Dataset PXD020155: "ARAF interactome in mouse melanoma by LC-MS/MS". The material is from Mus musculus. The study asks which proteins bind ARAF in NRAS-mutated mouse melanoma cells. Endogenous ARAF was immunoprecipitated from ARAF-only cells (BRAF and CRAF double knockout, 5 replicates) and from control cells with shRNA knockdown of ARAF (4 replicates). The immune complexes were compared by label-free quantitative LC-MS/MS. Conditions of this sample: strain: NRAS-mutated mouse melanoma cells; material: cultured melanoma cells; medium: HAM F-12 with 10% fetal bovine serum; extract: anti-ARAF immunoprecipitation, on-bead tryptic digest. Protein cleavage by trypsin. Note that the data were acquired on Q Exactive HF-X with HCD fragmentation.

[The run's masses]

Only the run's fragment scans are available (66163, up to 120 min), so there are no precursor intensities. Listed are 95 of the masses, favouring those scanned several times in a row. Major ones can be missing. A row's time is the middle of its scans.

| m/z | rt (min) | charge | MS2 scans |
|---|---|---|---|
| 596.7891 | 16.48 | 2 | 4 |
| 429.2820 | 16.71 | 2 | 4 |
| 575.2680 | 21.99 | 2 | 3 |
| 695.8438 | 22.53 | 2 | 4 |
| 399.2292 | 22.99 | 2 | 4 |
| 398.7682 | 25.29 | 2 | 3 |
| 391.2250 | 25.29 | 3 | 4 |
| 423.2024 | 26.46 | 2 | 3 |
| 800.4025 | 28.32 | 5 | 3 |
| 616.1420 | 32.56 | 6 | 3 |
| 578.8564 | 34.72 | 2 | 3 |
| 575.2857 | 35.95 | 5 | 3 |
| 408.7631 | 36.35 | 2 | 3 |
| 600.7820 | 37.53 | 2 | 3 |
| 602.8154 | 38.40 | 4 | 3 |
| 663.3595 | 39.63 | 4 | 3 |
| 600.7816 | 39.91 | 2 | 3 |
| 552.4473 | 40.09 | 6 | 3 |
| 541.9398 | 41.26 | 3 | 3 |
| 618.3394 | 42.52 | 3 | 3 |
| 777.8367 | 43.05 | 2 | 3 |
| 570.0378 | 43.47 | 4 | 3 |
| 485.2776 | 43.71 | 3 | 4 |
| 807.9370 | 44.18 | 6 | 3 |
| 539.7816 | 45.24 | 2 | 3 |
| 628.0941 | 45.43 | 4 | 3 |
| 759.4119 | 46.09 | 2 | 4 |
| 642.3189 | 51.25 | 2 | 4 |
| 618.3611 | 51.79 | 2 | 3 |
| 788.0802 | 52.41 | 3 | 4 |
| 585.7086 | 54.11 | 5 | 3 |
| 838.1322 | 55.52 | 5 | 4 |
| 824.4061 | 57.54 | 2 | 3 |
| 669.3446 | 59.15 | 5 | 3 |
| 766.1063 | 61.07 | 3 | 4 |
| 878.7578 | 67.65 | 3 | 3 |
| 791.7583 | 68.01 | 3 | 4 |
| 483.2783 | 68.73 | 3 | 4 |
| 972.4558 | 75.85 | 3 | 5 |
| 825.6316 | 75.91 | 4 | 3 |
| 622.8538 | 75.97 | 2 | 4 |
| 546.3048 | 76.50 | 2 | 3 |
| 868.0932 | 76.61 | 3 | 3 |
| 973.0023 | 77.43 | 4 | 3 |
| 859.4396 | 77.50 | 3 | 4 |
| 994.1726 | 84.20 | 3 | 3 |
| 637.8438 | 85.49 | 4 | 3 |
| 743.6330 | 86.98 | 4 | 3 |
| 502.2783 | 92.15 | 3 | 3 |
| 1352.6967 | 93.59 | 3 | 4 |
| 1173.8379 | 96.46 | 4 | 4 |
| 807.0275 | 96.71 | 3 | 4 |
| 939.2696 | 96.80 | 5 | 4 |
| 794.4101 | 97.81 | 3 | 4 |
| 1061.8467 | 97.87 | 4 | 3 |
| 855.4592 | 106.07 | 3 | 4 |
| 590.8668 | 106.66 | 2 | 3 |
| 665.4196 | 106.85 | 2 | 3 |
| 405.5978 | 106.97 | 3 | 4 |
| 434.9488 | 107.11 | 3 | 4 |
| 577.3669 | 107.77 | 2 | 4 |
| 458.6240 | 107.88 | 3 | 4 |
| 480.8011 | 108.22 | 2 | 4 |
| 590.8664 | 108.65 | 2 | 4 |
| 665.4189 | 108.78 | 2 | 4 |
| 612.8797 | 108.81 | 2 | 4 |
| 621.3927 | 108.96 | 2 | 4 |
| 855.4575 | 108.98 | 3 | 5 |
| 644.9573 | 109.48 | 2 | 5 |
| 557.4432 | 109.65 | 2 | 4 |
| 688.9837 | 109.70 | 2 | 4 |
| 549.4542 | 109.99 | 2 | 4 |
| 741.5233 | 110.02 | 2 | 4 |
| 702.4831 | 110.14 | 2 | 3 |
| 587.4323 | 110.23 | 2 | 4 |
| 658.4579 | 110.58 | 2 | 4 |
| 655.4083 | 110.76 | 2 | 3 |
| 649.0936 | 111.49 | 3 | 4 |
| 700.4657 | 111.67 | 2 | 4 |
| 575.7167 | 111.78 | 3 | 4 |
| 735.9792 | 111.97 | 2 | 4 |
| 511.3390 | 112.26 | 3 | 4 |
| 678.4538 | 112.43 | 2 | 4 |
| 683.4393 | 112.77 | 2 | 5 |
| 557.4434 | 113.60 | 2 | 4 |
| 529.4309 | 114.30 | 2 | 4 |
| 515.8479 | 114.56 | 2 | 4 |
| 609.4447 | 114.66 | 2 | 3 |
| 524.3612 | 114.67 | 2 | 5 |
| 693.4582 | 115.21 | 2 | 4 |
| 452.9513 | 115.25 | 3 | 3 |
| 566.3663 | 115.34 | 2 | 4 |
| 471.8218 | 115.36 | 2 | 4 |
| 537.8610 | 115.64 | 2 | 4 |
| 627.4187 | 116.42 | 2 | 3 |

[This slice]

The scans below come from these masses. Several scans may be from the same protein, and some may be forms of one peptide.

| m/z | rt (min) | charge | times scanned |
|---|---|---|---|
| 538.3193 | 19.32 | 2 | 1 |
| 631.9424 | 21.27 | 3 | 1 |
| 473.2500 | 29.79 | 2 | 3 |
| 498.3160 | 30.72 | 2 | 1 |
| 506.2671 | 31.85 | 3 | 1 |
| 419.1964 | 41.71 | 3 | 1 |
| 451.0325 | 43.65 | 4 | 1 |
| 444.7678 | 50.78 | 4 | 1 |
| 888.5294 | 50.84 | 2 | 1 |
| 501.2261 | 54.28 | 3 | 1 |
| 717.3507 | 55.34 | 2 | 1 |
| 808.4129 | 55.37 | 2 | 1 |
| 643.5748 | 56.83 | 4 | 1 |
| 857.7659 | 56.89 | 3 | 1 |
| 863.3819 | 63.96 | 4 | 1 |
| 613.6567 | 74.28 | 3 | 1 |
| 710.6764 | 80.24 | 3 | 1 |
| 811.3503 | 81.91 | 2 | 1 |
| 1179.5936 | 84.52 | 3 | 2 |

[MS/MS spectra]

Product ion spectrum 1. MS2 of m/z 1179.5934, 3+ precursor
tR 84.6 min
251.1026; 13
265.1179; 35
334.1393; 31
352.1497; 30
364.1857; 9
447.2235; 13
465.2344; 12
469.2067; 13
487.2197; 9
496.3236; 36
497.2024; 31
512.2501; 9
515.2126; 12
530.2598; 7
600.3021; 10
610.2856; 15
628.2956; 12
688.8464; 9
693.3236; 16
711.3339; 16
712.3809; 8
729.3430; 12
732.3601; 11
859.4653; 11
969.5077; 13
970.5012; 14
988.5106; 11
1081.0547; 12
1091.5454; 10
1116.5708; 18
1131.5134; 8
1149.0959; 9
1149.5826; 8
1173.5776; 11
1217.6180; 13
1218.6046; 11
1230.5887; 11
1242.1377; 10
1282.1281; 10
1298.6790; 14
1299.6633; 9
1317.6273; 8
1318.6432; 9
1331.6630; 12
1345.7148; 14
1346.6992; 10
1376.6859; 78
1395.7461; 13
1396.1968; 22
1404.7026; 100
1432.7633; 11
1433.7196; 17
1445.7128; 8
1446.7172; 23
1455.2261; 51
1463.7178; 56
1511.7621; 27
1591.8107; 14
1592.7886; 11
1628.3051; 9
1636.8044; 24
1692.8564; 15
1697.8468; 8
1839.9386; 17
Candidates, best first: {"TYSYLTPDLWKETVFTKSPYQEFTDHLVK": "confident"}
What each peak is:
y23^2+	1404.70
y11	1376.69
y12	1463.72
y24^2+	1455.23
y4	496.32
b2	265.12
b3-H2O	334.14
b4-H2O	497.20
b3	352.15
y25^2+	1511.76
y27^2+	1636.80
y23-NH3^2+	1396.20
y9	1116.57
y15	1839.94
b6-H2O	711.33
b5-H2O	610.29
y14	1692.86
y8-H2O	970.50
y13	1591.81
y21^2+	1298.68
internal YS	251.10
b4	515.21
b6	729.34
internal SYLT	465.23
b5	628.30
b18^2+	1081.05
y7	859.47
y12^2+	732.36
y8	988.51
parent-H2O^3+	1173.58
a5	600.30
y20^2+	1242.14
internal PDLW	512.25
a4	487.22
internal SYL	364.19
y27-NH3^2+	1628.31
y11^2+	688.85
y19^2+	1149.10
y12-H2O	1445.71
b14	1697.85

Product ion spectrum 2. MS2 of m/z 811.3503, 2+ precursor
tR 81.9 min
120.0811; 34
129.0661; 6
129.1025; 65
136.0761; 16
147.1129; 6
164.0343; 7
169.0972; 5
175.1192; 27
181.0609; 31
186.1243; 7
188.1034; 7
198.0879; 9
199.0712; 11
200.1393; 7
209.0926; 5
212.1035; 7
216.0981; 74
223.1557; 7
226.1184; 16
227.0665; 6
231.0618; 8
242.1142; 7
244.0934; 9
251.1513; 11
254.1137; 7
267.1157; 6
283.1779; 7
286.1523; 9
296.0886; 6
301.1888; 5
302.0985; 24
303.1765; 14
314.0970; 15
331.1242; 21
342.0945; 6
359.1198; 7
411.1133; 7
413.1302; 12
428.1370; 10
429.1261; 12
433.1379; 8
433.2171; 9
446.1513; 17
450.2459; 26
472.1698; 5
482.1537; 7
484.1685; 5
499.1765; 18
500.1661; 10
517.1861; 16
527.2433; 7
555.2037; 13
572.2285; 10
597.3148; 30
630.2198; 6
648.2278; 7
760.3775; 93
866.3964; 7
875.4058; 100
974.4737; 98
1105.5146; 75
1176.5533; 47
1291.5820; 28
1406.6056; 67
Candidates, best first: {"SQDDAMVDYFFQR": "confident"}
What each peak is:
y6	875.41
y7	974.47
y5	760.38
y8	1105.51
b2	216.10
y11	1406.61
y9	1176.55
imm(F)	120.08
y4	597.31
y10	1291.58
y1	175.12
y3	450.25
internal DDA	302.10
b3	331.12
b5-H2O	499.18
b4	446.15
imm(Y)	136.08
b5	517.19
b3-NH3	314.10
y2	303.18
b4-NH3	429.13
b2-NH3	199.07
b5-NH3	500.17
b4-H2O	428.14
b2-H2O	198.09
internal QD	244.09
y3-NH3	433.22
y2-NH3	286.15
internal DD	231.06
internal DDAM	433.14
a2	188.10
b6	648.23
internal QDD	359.12
b6-H2O	630.22

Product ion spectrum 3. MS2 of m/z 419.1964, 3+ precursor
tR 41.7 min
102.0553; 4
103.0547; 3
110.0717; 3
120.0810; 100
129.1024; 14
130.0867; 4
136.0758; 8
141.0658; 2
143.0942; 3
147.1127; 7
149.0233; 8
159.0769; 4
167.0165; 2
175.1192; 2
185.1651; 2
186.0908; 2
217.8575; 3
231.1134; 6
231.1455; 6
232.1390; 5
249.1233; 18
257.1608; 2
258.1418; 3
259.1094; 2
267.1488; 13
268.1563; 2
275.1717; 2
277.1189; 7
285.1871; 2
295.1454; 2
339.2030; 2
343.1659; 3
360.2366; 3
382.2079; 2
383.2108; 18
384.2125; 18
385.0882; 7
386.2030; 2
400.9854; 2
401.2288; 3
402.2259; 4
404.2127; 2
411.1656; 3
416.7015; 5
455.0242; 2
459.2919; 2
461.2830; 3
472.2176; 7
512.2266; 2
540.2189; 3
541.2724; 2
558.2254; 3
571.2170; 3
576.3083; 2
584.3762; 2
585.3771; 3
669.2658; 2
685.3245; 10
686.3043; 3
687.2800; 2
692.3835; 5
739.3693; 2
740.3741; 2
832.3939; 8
Candidates, best first: {"FFEFGSHEQK": "confident"}
What each peak is:
imm(F)	120.08
internal FE-CO	249.12
y1-H2O	129.10
a2	267.15
y6	685.32
y7	832.39
y8-H2O^2+	472.22
y1	147.11
internal FE	277.12
y7^2+	416.70
y1-NH3	130.09
imm(E)	102.06
imm(H)	110.07
y6^2+	343.17
y2-NH3	258.14
y3-H2O	386.20
y4	541.27
internal FE-H2O	259.11
y2	275.17
y3	404.21
y2-H2O	257.16
b2	295.15
Another precursor seems to contribute: TGENFRLIYDTKGR, charge 4, m/z 418.22; its peaks: b2 159.08, y1 175.12, y2 232.14, y3 360.24, y4 461.28, y5 576.31, y6 739.37

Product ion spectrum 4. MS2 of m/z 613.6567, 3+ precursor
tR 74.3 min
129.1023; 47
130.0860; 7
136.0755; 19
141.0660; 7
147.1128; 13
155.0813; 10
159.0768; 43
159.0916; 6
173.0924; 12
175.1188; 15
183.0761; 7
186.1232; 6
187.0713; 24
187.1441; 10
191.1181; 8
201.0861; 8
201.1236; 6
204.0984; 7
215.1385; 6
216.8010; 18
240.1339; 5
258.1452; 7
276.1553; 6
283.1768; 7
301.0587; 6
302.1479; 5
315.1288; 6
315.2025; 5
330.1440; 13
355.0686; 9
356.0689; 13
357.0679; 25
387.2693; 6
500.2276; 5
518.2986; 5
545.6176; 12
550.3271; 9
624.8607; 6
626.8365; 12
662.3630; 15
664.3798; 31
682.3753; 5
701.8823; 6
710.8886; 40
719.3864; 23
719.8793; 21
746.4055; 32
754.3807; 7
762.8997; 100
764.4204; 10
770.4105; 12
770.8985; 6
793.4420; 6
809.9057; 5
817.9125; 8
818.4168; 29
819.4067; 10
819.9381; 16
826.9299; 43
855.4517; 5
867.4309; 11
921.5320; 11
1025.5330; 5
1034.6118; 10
Candidates, best first: {"EAFAGDDVIKEFLKEK": "confident"}
What each peak is:
y1-H2O	129.10
y12^2+	710.89
y13^2+	746.41
y14^2+	819.94
y1	147.11
b3-H2O	330.14
a2	173.09
y7	921.53
y8	1034.61
b2	201.09
b2-H2O	183.08
y2-H2O	258.15
y1-NH3	130.09
y6	793.44
y2	276.16
y10^2+	624.86
y12-H2O^2+	701.88
y15^2+	855.45
y11^2+	682.38
internal IKEF	518.30
Another precursor seems to contribute: DAQSNAARDFVNYLVR, charge 3, m/z 613.64; its peaks: y1 175.12, b2 187.07, b3 315.13, y3 387.27, y5 664.38, y8 1025.53

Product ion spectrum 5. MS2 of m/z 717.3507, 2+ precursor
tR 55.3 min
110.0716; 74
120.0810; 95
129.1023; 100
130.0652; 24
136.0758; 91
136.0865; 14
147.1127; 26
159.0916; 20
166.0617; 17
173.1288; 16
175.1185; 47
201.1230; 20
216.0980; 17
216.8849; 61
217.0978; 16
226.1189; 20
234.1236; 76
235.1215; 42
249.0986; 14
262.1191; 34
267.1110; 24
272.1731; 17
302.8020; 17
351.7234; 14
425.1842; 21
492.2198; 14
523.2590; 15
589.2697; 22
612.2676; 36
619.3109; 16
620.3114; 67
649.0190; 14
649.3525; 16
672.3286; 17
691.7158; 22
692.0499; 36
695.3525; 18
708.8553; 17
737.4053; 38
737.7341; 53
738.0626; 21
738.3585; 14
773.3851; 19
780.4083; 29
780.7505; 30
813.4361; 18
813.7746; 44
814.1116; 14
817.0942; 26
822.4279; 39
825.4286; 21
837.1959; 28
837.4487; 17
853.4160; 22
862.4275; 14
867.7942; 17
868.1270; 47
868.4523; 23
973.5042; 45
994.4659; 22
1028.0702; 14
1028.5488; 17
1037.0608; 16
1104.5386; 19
Candidates, best first: {"(pyro)-QATRGDGLAFQMR": "fairly confident"}
What each peak is:
imm(F)	120.08
y1	175.12
y7	822.43
b6	612.27
b9	853.42
y9	994.47

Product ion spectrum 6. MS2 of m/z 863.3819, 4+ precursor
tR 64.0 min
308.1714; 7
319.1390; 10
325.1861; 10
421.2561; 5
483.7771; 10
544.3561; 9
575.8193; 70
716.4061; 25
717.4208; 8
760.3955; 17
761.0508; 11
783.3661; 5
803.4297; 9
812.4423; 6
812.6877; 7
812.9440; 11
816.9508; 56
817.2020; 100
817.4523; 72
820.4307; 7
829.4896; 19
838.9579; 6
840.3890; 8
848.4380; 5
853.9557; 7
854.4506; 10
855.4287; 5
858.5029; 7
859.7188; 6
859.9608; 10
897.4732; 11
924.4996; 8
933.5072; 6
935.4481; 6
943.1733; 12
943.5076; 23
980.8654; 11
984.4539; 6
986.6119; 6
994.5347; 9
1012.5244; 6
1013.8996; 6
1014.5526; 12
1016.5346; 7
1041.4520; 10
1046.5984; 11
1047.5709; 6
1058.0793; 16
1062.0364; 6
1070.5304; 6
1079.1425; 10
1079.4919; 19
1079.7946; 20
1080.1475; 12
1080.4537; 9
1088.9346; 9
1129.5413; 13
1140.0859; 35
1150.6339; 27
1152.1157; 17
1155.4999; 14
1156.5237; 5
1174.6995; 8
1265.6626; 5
Candidates, best first: {"SQDDAMVDYFFQRQHGEQLGGGGSGGGGYNTSK": "tentative"}
What each peak is:
y14	1155.50
y31^3+	1079.14
y12	1041.45
y13-H2O	1080.45
y9	840.39
y11	984.45
y8	783.37

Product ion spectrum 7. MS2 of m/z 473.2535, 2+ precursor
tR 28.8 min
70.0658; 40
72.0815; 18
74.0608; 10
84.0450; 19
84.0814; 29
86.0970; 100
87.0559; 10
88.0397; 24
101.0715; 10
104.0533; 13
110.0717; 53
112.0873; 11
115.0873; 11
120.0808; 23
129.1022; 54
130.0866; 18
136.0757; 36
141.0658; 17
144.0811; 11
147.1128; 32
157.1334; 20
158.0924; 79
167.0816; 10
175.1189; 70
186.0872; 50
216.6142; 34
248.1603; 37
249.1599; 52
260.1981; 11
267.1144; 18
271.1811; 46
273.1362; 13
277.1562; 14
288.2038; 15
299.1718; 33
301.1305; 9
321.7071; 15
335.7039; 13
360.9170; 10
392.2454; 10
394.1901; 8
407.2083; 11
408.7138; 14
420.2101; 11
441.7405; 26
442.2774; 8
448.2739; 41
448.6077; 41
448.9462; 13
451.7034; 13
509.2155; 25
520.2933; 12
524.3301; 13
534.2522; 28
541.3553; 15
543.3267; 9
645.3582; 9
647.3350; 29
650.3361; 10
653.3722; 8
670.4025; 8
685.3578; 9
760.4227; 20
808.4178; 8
Candidates, best first: {"NALLNGDTK": "confident"}
What each peak is:
imm(L/I)	86.10
a2	158.09
y1-H2O	129.10
b2	186.09
y2	248.16
b3	299.17
y1	147.11
imm(K-NH3)	84.08
y6	647.34
y5	534.25
imm(D)	88.04
y7	760.42
y1-NH3	130.09
y4	420.21
imm(T)	74.06
a1	87.06

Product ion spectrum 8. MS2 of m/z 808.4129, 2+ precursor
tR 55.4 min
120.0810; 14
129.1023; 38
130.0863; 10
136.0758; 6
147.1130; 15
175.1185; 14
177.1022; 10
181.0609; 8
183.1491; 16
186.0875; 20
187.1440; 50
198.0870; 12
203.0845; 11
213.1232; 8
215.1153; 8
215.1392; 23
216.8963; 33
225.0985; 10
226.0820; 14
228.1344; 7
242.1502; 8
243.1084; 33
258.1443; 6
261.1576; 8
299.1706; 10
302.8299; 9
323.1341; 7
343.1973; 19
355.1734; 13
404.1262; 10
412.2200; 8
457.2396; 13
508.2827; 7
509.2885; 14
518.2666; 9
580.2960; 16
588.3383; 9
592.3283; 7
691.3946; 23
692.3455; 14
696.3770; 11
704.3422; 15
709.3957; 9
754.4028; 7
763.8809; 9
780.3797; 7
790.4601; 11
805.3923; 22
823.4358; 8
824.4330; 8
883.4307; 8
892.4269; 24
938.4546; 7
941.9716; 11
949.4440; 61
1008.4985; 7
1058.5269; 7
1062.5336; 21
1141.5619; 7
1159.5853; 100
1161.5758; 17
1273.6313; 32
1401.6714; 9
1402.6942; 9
Candidates, best first: {"TIQNPIGSTWNTQR": "confident"}
What each peak is:
y10	1159.59
y8	949.44
a2	187.14
internal QN	243.11
y11	1273.63
y7	892.43
b2	215.14
y6	805.39
y9	1062.53
b3	343.20
y10^2+	580.30
y5	704.34
y12-H2O^2+	692.35
y1	175.12
b4	457.24
y12	1401.67
y4	518.27
internal QN-CO	215.12
internal IQ	242.15
y10-H2O	1141.56
internal IGS	258.14

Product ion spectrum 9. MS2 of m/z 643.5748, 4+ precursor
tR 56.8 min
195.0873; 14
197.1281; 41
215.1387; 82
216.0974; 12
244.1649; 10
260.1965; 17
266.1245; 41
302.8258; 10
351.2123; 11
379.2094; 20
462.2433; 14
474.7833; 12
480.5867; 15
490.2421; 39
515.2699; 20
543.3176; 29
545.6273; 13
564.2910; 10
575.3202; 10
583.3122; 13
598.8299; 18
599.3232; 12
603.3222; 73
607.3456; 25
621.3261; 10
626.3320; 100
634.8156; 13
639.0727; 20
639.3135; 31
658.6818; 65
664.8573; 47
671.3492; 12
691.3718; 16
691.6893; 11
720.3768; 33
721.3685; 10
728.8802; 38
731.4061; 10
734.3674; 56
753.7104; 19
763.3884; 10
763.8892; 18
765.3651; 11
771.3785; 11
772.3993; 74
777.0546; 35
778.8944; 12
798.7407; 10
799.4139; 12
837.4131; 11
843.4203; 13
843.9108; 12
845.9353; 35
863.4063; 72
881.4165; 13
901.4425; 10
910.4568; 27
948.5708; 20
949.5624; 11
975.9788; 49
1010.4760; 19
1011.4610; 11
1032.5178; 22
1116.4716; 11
Candidates, best first: {"EIAGHIMEFSQDQHGSRFIQLK": "confident"}
What each peak is:
a2	215.14
y13^2+	772.40
b6-H2O	603.32
b8-H2O	863.41
y18^3+	734.37
y16^2+	975.98
y11^2+	664.86
internal QH	266.12
b5-H2O	490.24
y12^2+	728.88
y14^2+	845.94
y20^3+	777.05
y12-NH3^2+	720.38
parent-NH3^4+	639.31
y9^2+	543.32
y15^2+	910.46
y10^2+	607.35
y17^2+	1032.52
parent-H2O^4+	639.07
internal IAGH	379.21
y8	948.57
y13^3+	515.27
b9-H2O	1010.48
y10-NH3^2+	598.83
y13-NH3^2+	763.89
y2	260.20
internal GH	195.09
b8	881.42
internal SQ	216.10
y8^2+	474.78
y14-NH3^2+	837.41
b6	621.33
y15-H2O^2+	901.44
y13-H2O^2+	763.39
y14^3+	564.29

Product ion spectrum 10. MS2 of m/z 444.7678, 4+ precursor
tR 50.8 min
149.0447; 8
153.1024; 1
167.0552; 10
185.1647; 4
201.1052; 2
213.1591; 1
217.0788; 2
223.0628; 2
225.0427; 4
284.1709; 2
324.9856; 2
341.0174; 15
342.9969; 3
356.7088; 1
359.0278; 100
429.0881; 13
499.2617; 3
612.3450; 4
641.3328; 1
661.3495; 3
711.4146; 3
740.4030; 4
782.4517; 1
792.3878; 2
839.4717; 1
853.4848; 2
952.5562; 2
Candidates, best first: {"IVAEIRGNVLVLSQHK": "fairly confident"}
What each peak is:
a2	185.16
y5	612.35
y6	711.41
y4	499.26
b8	853.48
y2	284.17
b9	952.56
b2	213.16
y14^2+	782.45

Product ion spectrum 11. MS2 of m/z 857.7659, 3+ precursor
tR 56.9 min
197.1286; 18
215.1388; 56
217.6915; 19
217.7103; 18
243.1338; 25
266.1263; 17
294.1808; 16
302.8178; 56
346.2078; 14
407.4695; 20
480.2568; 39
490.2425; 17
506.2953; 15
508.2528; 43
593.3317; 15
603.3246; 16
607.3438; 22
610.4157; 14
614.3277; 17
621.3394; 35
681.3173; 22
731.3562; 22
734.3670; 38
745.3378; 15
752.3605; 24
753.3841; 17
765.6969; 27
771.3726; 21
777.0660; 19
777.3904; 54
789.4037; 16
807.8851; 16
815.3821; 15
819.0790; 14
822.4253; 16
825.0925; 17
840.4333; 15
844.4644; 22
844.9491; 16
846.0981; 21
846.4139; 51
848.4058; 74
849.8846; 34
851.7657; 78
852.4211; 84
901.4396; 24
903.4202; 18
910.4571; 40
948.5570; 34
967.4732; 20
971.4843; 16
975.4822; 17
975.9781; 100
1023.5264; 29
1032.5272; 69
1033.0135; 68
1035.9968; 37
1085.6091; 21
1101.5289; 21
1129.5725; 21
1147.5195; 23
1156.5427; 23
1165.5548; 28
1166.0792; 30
The same neutral mass as scan 9, in a different charge state and at about the same time. The peaks in common include that scan's b6, y8, y10^2+, y15^2+, y16^2+ and y17^2+.
Candidates, best first: {"EIAGHIMEFSQDQHGSRFIQLK": "fairly confident"}
What each peak is:
y16^2+	975.98
parent-H2O^3+	851.77
y17^2+	1032.53
a2	215.14
b5	508.25
y15^2+	910.46
a5	480.26
b7-H2O	734.37
b18^2+	1036.00
b6	621.34
y8	948.56
y17-H2O^2+	1023.53
b2	243.13
y15-H2O^2+	901.44
b20^2+	1156.54
b20-H2O^2+	1147.52
y10^2+	607.34
y9	1085.61
y19^2+	1129.57
y16-NH3^2+	967.47
internal QH	266.13
b5-H2O	490.24
b6-H2O	603.32

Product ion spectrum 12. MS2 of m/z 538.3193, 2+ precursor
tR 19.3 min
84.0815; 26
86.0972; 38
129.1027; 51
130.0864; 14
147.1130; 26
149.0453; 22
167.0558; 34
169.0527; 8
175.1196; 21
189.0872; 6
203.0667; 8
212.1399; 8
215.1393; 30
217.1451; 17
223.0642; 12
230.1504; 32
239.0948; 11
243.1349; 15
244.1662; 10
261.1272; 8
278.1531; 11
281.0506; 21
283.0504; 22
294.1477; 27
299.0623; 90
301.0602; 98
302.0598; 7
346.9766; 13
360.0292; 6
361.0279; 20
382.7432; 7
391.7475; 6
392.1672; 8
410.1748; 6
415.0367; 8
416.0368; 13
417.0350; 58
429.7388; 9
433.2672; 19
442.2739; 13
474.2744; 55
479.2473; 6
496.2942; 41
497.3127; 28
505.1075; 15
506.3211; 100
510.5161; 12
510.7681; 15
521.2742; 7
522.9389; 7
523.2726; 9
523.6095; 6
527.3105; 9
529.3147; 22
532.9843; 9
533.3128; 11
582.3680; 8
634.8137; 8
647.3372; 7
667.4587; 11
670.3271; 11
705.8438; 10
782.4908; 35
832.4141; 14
Candidates, best first: {"LGRLVKDM(ox)K": "fairly confident"}
What each peak is:
parent-CH4SO^2+	506.32
y1-H2O	129.10
imm(L/I)	86.10
b7	782.49
y2-CH4SO	230.15
y2	294.15
y1	147.11
imm(K-NH3)	84.08
parent-H2O^2+	529.31
y1-NH3	130.09
b6	667.46
b4-NH3^2+	212.14
b7-H2O^2+	382.74
b7^2+	391.75

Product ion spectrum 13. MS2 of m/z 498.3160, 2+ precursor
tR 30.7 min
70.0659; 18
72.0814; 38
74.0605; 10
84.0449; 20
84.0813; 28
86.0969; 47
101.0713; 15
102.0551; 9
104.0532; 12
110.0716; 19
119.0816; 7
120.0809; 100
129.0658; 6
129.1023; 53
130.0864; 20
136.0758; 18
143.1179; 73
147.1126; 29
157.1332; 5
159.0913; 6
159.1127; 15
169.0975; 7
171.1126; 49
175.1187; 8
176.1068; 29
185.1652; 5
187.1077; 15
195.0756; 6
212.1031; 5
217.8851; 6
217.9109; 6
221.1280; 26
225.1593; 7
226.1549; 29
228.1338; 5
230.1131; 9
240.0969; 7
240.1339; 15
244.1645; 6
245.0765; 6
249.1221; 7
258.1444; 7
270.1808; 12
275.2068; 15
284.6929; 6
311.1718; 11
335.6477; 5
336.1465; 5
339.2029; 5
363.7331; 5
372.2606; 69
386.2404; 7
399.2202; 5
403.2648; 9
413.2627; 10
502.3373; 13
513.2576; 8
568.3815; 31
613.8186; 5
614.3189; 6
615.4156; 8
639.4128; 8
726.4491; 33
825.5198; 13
Candidates, best first: {"GIVSAPVPKK": "confident"}
What each peak is:
a2	143.12
y3	372.26
y1-H2O	129.10
b2	171.11
imm(L/I)	86.10
imm(V)	72.08
y7	726.45
y5	568.38
y1	147.11
internal PK	226.15
imm(K-NH3)	84.08
y1-NH3	130.09
imm(P)	70.07
internal VS-CO	159.11
internal VS	187.11
y2	275.21
internal VSA-H2O	240.13
y8	825.52
b3	270.18
y8^2+	413.26
y6	639.41
internal VSA	258.14
internal AP	169.10
y5^2+	284.69
b4-H2O	339.20

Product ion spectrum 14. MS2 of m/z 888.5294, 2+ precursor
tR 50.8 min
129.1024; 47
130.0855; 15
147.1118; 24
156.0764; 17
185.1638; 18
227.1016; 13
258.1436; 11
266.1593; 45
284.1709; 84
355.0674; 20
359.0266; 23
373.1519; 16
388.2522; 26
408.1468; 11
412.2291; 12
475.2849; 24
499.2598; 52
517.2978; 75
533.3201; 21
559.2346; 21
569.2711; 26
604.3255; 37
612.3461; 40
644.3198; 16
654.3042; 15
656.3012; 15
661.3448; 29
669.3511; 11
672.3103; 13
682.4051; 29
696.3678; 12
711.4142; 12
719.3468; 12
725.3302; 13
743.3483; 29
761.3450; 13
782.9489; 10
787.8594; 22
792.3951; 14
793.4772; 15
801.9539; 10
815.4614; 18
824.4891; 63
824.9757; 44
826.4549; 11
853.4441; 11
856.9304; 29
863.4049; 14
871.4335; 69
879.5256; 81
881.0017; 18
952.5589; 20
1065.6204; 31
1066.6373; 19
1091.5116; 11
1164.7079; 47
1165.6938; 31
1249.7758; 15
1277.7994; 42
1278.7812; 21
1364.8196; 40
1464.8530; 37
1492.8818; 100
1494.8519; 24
Same neutral mass as scan 10, in a different charge state and at about the same time. The peaks in common include scan 10's b9, y2, y4, y5 and y6.
Candidates, best first: {"IVAEIRGNVLVLSQHK": "confident"}
What each peak is:
b14	1492.88
y2	284.17
parent-H2O^2+	879.53
y7	824.49
y4	499.26
y1-H2O	129.10
b11	1164.71
y2-H2O	266.16
b12	1277.80
b13	1364.82
y5	612.35
b10	1065.62
y12^2+	682.41
y1	147.11
b10^2+	533.32
b9	952.56
b15^2+	815.46
a2	185.16
y1-NH3	130.09
y3	412.23
y6	711.41

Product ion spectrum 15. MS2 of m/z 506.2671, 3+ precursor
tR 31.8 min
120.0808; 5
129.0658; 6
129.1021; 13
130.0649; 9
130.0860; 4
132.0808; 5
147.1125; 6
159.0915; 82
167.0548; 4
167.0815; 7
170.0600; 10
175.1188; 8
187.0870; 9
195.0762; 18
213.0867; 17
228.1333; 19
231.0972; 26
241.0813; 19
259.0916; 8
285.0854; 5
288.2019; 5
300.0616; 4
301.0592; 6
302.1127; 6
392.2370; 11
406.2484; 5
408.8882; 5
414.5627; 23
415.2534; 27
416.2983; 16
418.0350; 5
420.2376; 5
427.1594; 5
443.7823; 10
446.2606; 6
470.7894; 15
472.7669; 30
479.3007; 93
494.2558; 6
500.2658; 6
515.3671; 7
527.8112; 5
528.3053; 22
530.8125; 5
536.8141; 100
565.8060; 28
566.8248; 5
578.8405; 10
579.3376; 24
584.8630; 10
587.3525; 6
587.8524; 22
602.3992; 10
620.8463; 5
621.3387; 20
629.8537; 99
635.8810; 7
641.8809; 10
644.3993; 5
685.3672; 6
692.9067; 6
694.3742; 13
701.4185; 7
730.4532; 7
Candidates, best first: {"EEWDARQSVIRK": "confident"}
What each peak is:
y9^2+	536.81
y10^2+	629.85
y8^2+	479.30
imm(W)	159.09
a2	231.10
y9-NH3^2+	528.31
y10-NH3^2+	621.34
b2-H2O	241.08
y3	416.30
y8-NH3^2+	470.79
y1-H2O	129.10
y11^2+	694.37
y7^2+	443.78
y5	602.40
b2	259.09
y4	515.37
y6	730.45
internal WD	302.11
y1	147.11
parent-H2O^3+	500.27
y11-H2O^2+	685.37
y9-H2O^2+	527.81
y10^3+	420.24
b3-H2O	427.16
y10-H2O^2+	620.85
y1-NH3	130.09

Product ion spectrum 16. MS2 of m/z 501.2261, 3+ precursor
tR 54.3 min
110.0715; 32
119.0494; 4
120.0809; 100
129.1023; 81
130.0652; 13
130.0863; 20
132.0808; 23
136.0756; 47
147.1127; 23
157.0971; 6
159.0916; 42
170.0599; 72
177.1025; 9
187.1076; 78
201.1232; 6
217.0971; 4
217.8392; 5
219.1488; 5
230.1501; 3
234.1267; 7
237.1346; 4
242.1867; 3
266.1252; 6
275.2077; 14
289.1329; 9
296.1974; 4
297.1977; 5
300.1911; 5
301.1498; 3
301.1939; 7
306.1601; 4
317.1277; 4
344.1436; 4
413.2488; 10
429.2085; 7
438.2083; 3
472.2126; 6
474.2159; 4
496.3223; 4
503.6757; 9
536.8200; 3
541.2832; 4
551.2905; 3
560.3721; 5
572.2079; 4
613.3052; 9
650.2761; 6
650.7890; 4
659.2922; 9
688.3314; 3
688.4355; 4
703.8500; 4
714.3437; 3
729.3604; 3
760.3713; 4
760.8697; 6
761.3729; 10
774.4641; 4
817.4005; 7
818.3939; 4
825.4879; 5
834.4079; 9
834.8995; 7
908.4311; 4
Candidates, best first: {"SPYQEFTDHLVK plus a calcium ion in place of two protons (+37.947 Da), site not determined": "doubtful"}
What each peak is:
imm(F)	120.08
y1-H2O	129.10
imm(Y)	136.08
imm(H)	110.07
y1	147.11
y1-NH3	130.09
y10^2+	659.29
y11^3+	472.21
y10-H2O^2+	650.28
a2	157.10
y10-NH3^2+	650.79
b9^2+	572.21
y4	496.32

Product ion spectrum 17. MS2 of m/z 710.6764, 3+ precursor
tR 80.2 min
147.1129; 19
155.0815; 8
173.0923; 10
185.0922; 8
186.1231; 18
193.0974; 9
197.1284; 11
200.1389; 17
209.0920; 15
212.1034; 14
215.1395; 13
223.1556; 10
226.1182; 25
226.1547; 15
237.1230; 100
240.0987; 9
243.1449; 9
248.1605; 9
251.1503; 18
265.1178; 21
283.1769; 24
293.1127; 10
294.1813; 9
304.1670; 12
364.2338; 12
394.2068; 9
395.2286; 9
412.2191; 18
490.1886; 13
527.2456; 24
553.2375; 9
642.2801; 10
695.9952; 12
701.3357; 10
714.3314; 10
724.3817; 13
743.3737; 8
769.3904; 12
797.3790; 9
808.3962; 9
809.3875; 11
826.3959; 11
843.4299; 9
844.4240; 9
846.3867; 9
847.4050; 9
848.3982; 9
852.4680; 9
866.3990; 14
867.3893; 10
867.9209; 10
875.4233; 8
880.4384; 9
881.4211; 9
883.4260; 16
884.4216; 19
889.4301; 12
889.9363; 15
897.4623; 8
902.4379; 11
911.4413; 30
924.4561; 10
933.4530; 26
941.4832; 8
Against scan 1, this peptide measures about 1406.75 Da lighter. The peaks in common include scan 1's b2. Shifted by that mass, divided by the ion's charge: scan 1's y23^2+ to 701.34 (y11^2+ here), y25^2+ to 808.40 (y13^2+ here).
Candidates, best first: {"TYSYLTPDLWKETVFTK, carrying a calcium ion in place of two protons (+37.947 Da) at an undetermined site": "fairly confident"}
What each peak is:
a2	237.12
y15^2+	933.45
internal YSYL	527.25
b2	265.12
y1	147.11
y14^2+	889.94
y6	724.38
b7	826.40
y15-H2O^2+	924.46
y11^2+	701.34
y13^2+	808.40
y3	395.23
y2	248.16
y14-NH3^2+	881.42

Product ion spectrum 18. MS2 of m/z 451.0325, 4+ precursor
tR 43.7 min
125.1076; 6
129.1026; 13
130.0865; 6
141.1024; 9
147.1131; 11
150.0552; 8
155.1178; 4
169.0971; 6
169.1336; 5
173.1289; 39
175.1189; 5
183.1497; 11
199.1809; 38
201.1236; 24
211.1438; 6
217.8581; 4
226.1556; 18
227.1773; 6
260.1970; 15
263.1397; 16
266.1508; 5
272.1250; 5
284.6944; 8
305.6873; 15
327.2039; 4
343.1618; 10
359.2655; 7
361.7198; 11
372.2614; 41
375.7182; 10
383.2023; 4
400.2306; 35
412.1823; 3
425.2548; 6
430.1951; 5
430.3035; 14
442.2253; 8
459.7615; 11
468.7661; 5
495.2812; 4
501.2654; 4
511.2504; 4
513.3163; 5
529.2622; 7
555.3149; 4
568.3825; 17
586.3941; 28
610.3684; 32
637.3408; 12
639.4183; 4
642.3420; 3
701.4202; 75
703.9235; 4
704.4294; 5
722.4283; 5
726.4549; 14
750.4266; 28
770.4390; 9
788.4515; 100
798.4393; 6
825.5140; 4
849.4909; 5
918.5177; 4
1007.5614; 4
Relative to scan 13, the neutral mass is about 805.48 Da heavier. The peaks in common include that scan's y1, y3, y5, y5^2+, y6, y7 and y8.
Candidates, best first: {"LIPAPRGTGIVSAPVPKK": "fairly confident"}
What each peak is:
y3	372.26
a2	199.18
y5	568.38
y7	726.45
y1-H2O	129.10
y1	147.11
y5^2+	284.69
b2	227.18
y1-NH3	130.09
y14^2+ iso1	704.43
y6	639.42
y14^2+	703.92
y8	825.51
Another precursor seems to contribute: LSDGVAVLK, charge 2, m/z 451.27; its peaks: b2 201.12, y2 260.20, y3 359.27, y4 430.30, y6 586.39, b7 642.34, y7 701.42, y8 788.45

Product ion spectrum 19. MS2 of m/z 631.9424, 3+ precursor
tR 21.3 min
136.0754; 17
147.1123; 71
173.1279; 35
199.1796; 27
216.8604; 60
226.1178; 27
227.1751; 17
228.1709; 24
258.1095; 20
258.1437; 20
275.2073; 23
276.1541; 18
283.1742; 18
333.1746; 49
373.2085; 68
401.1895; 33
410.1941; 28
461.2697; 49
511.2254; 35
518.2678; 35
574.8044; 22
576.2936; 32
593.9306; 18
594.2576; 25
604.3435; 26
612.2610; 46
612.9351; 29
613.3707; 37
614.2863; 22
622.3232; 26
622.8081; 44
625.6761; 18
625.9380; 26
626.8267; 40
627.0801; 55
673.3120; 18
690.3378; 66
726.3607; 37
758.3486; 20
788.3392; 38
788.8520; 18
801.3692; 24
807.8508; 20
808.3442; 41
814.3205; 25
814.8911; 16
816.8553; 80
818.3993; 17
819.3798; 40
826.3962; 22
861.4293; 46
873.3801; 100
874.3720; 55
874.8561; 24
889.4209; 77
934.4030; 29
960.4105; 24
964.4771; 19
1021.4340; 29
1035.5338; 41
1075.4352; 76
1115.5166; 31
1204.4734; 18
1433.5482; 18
Candidates, best first: {"GGFGPRDADSDENDKGEK": "confident"}
What each peak is:
b9	873.38
y15^2+	816.86
b11	1075.44
y1	147.11
y6	690.34
y3	333.17
y4	461.27
y15-NH3^2+	808.34
y7	819.38
y14^2+	788.34
y9^2+	511.23
y7-H2O^2+	401.19
y5	576.29
y17^3+	612.94
y9	1021.43
y8	934.40
y7^2+	410.19
parent-H2O^3+	625.94
b10	960.41
y7-H2O	801.37
y15-H2O^2+	807.85
y2-H2O	258.14
b8	758.35
y6-NH3	673.31
b12	1204.47
b14	1433.55
y2	276.15
y16^3+	593.93
Another precursor seems to contribute: NRNLGGNYPEK, charge 2, m/z 631.32; its peaks: y3 373.21, b7 726.36, b8 889.42, b10 1115.52

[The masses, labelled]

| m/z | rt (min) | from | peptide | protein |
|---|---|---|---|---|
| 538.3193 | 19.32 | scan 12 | LGRLVKDM(ox)K | Rps2 |
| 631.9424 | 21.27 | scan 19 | GGFGPRDADSDENDKGEK | Pum1 |
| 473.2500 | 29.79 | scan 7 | NALLNGDTK | Btbd9 |
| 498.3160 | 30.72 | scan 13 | GIVSAPVPKK | Rps2 |
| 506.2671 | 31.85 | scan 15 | EEWDARQSVIRK | Arl6ip4 |
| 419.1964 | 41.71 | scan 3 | FFEFGSHEQK | Pum1 |
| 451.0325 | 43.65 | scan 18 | LIPAPRGTGIVSAPVPKK | Rps2 |
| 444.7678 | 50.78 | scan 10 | IVAEIRGNVLVLSQHK | Pum1 |
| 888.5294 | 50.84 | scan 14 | IVAEIRGNVLVLSQHK | Pum1 |
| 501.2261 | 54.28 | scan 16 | SPYQEFTDHLVK, carrying a calcium ion in place of two protons (+37.947 Da) at an undetermined site (only a guess) | Rps2, if the peptide is right |
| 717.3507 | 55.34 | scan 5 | (pyro)-QATRGDGLAFQMR | Arl6ip4 |
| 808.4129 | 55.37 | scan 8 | TIQNPIGSTWNTQR | Utp14a |
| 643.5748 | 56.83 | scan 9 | EIAGHIMEFSQDQHGSRFIQLK | Pum1 |
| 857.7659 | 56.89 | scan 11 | EIAGHIMEFSQDQHGSRFIQLK | Pum1 |
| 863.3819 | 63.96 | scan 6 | SQDDAMVDYFFQRQHGEQLGGGGSGGGGYNTSK (uncertain) | Pum1, if the peptide is right |
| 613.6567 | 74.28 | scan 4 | EAFAGDDVIKEFLKEK | Utp14a |
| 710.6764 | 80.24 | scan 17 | TYSYLTPDLWKETVFTK + a calcium ion in place of two protons (+37.947 Da) (site open) | Rps2 |
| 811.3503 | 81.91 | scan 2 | SQDDAMVDYFFQR | Pum1 |
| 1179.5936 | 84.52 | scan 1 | TYSYLTPDLWKETVFTKSPYQEFTDHLVK | Rps2 |

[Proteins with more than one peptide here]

- Scans 1, 12, 13, 17 and 18: 5 peptides of Small ribosomal subunit protein uS5 (Rps2, P25444). These scans cover residues 66-74, 195-212 and 247-275 of its 293 residues. Scan 16 may belong here too.
- Scans 2, 3, 9, 10, 11, 14 and 19: 5 peptides of Pumilio homolog 1 (Pum1, Q80U78). These scans cover residues 75-87, 238-255, 849-870, 906-915 and 1064-1079 of its 1189 residues. Scan 6 may belong here too.
- Scans 4 and 8: 2 peptides of U3 small nucleolar RNA-associated protein 14 homolog A (Utp14a, Q640M1). These scans cover residues 594-609 and 695-708 of its 767 residues.
- Scans 5 and 15: 2 peptides of ADP-ribosylation factor-like protein 6-interacting protein 4 (Arl6ip4, Q9JM93). These scans cover residues 167-178 and 212-224 of its 229 residues.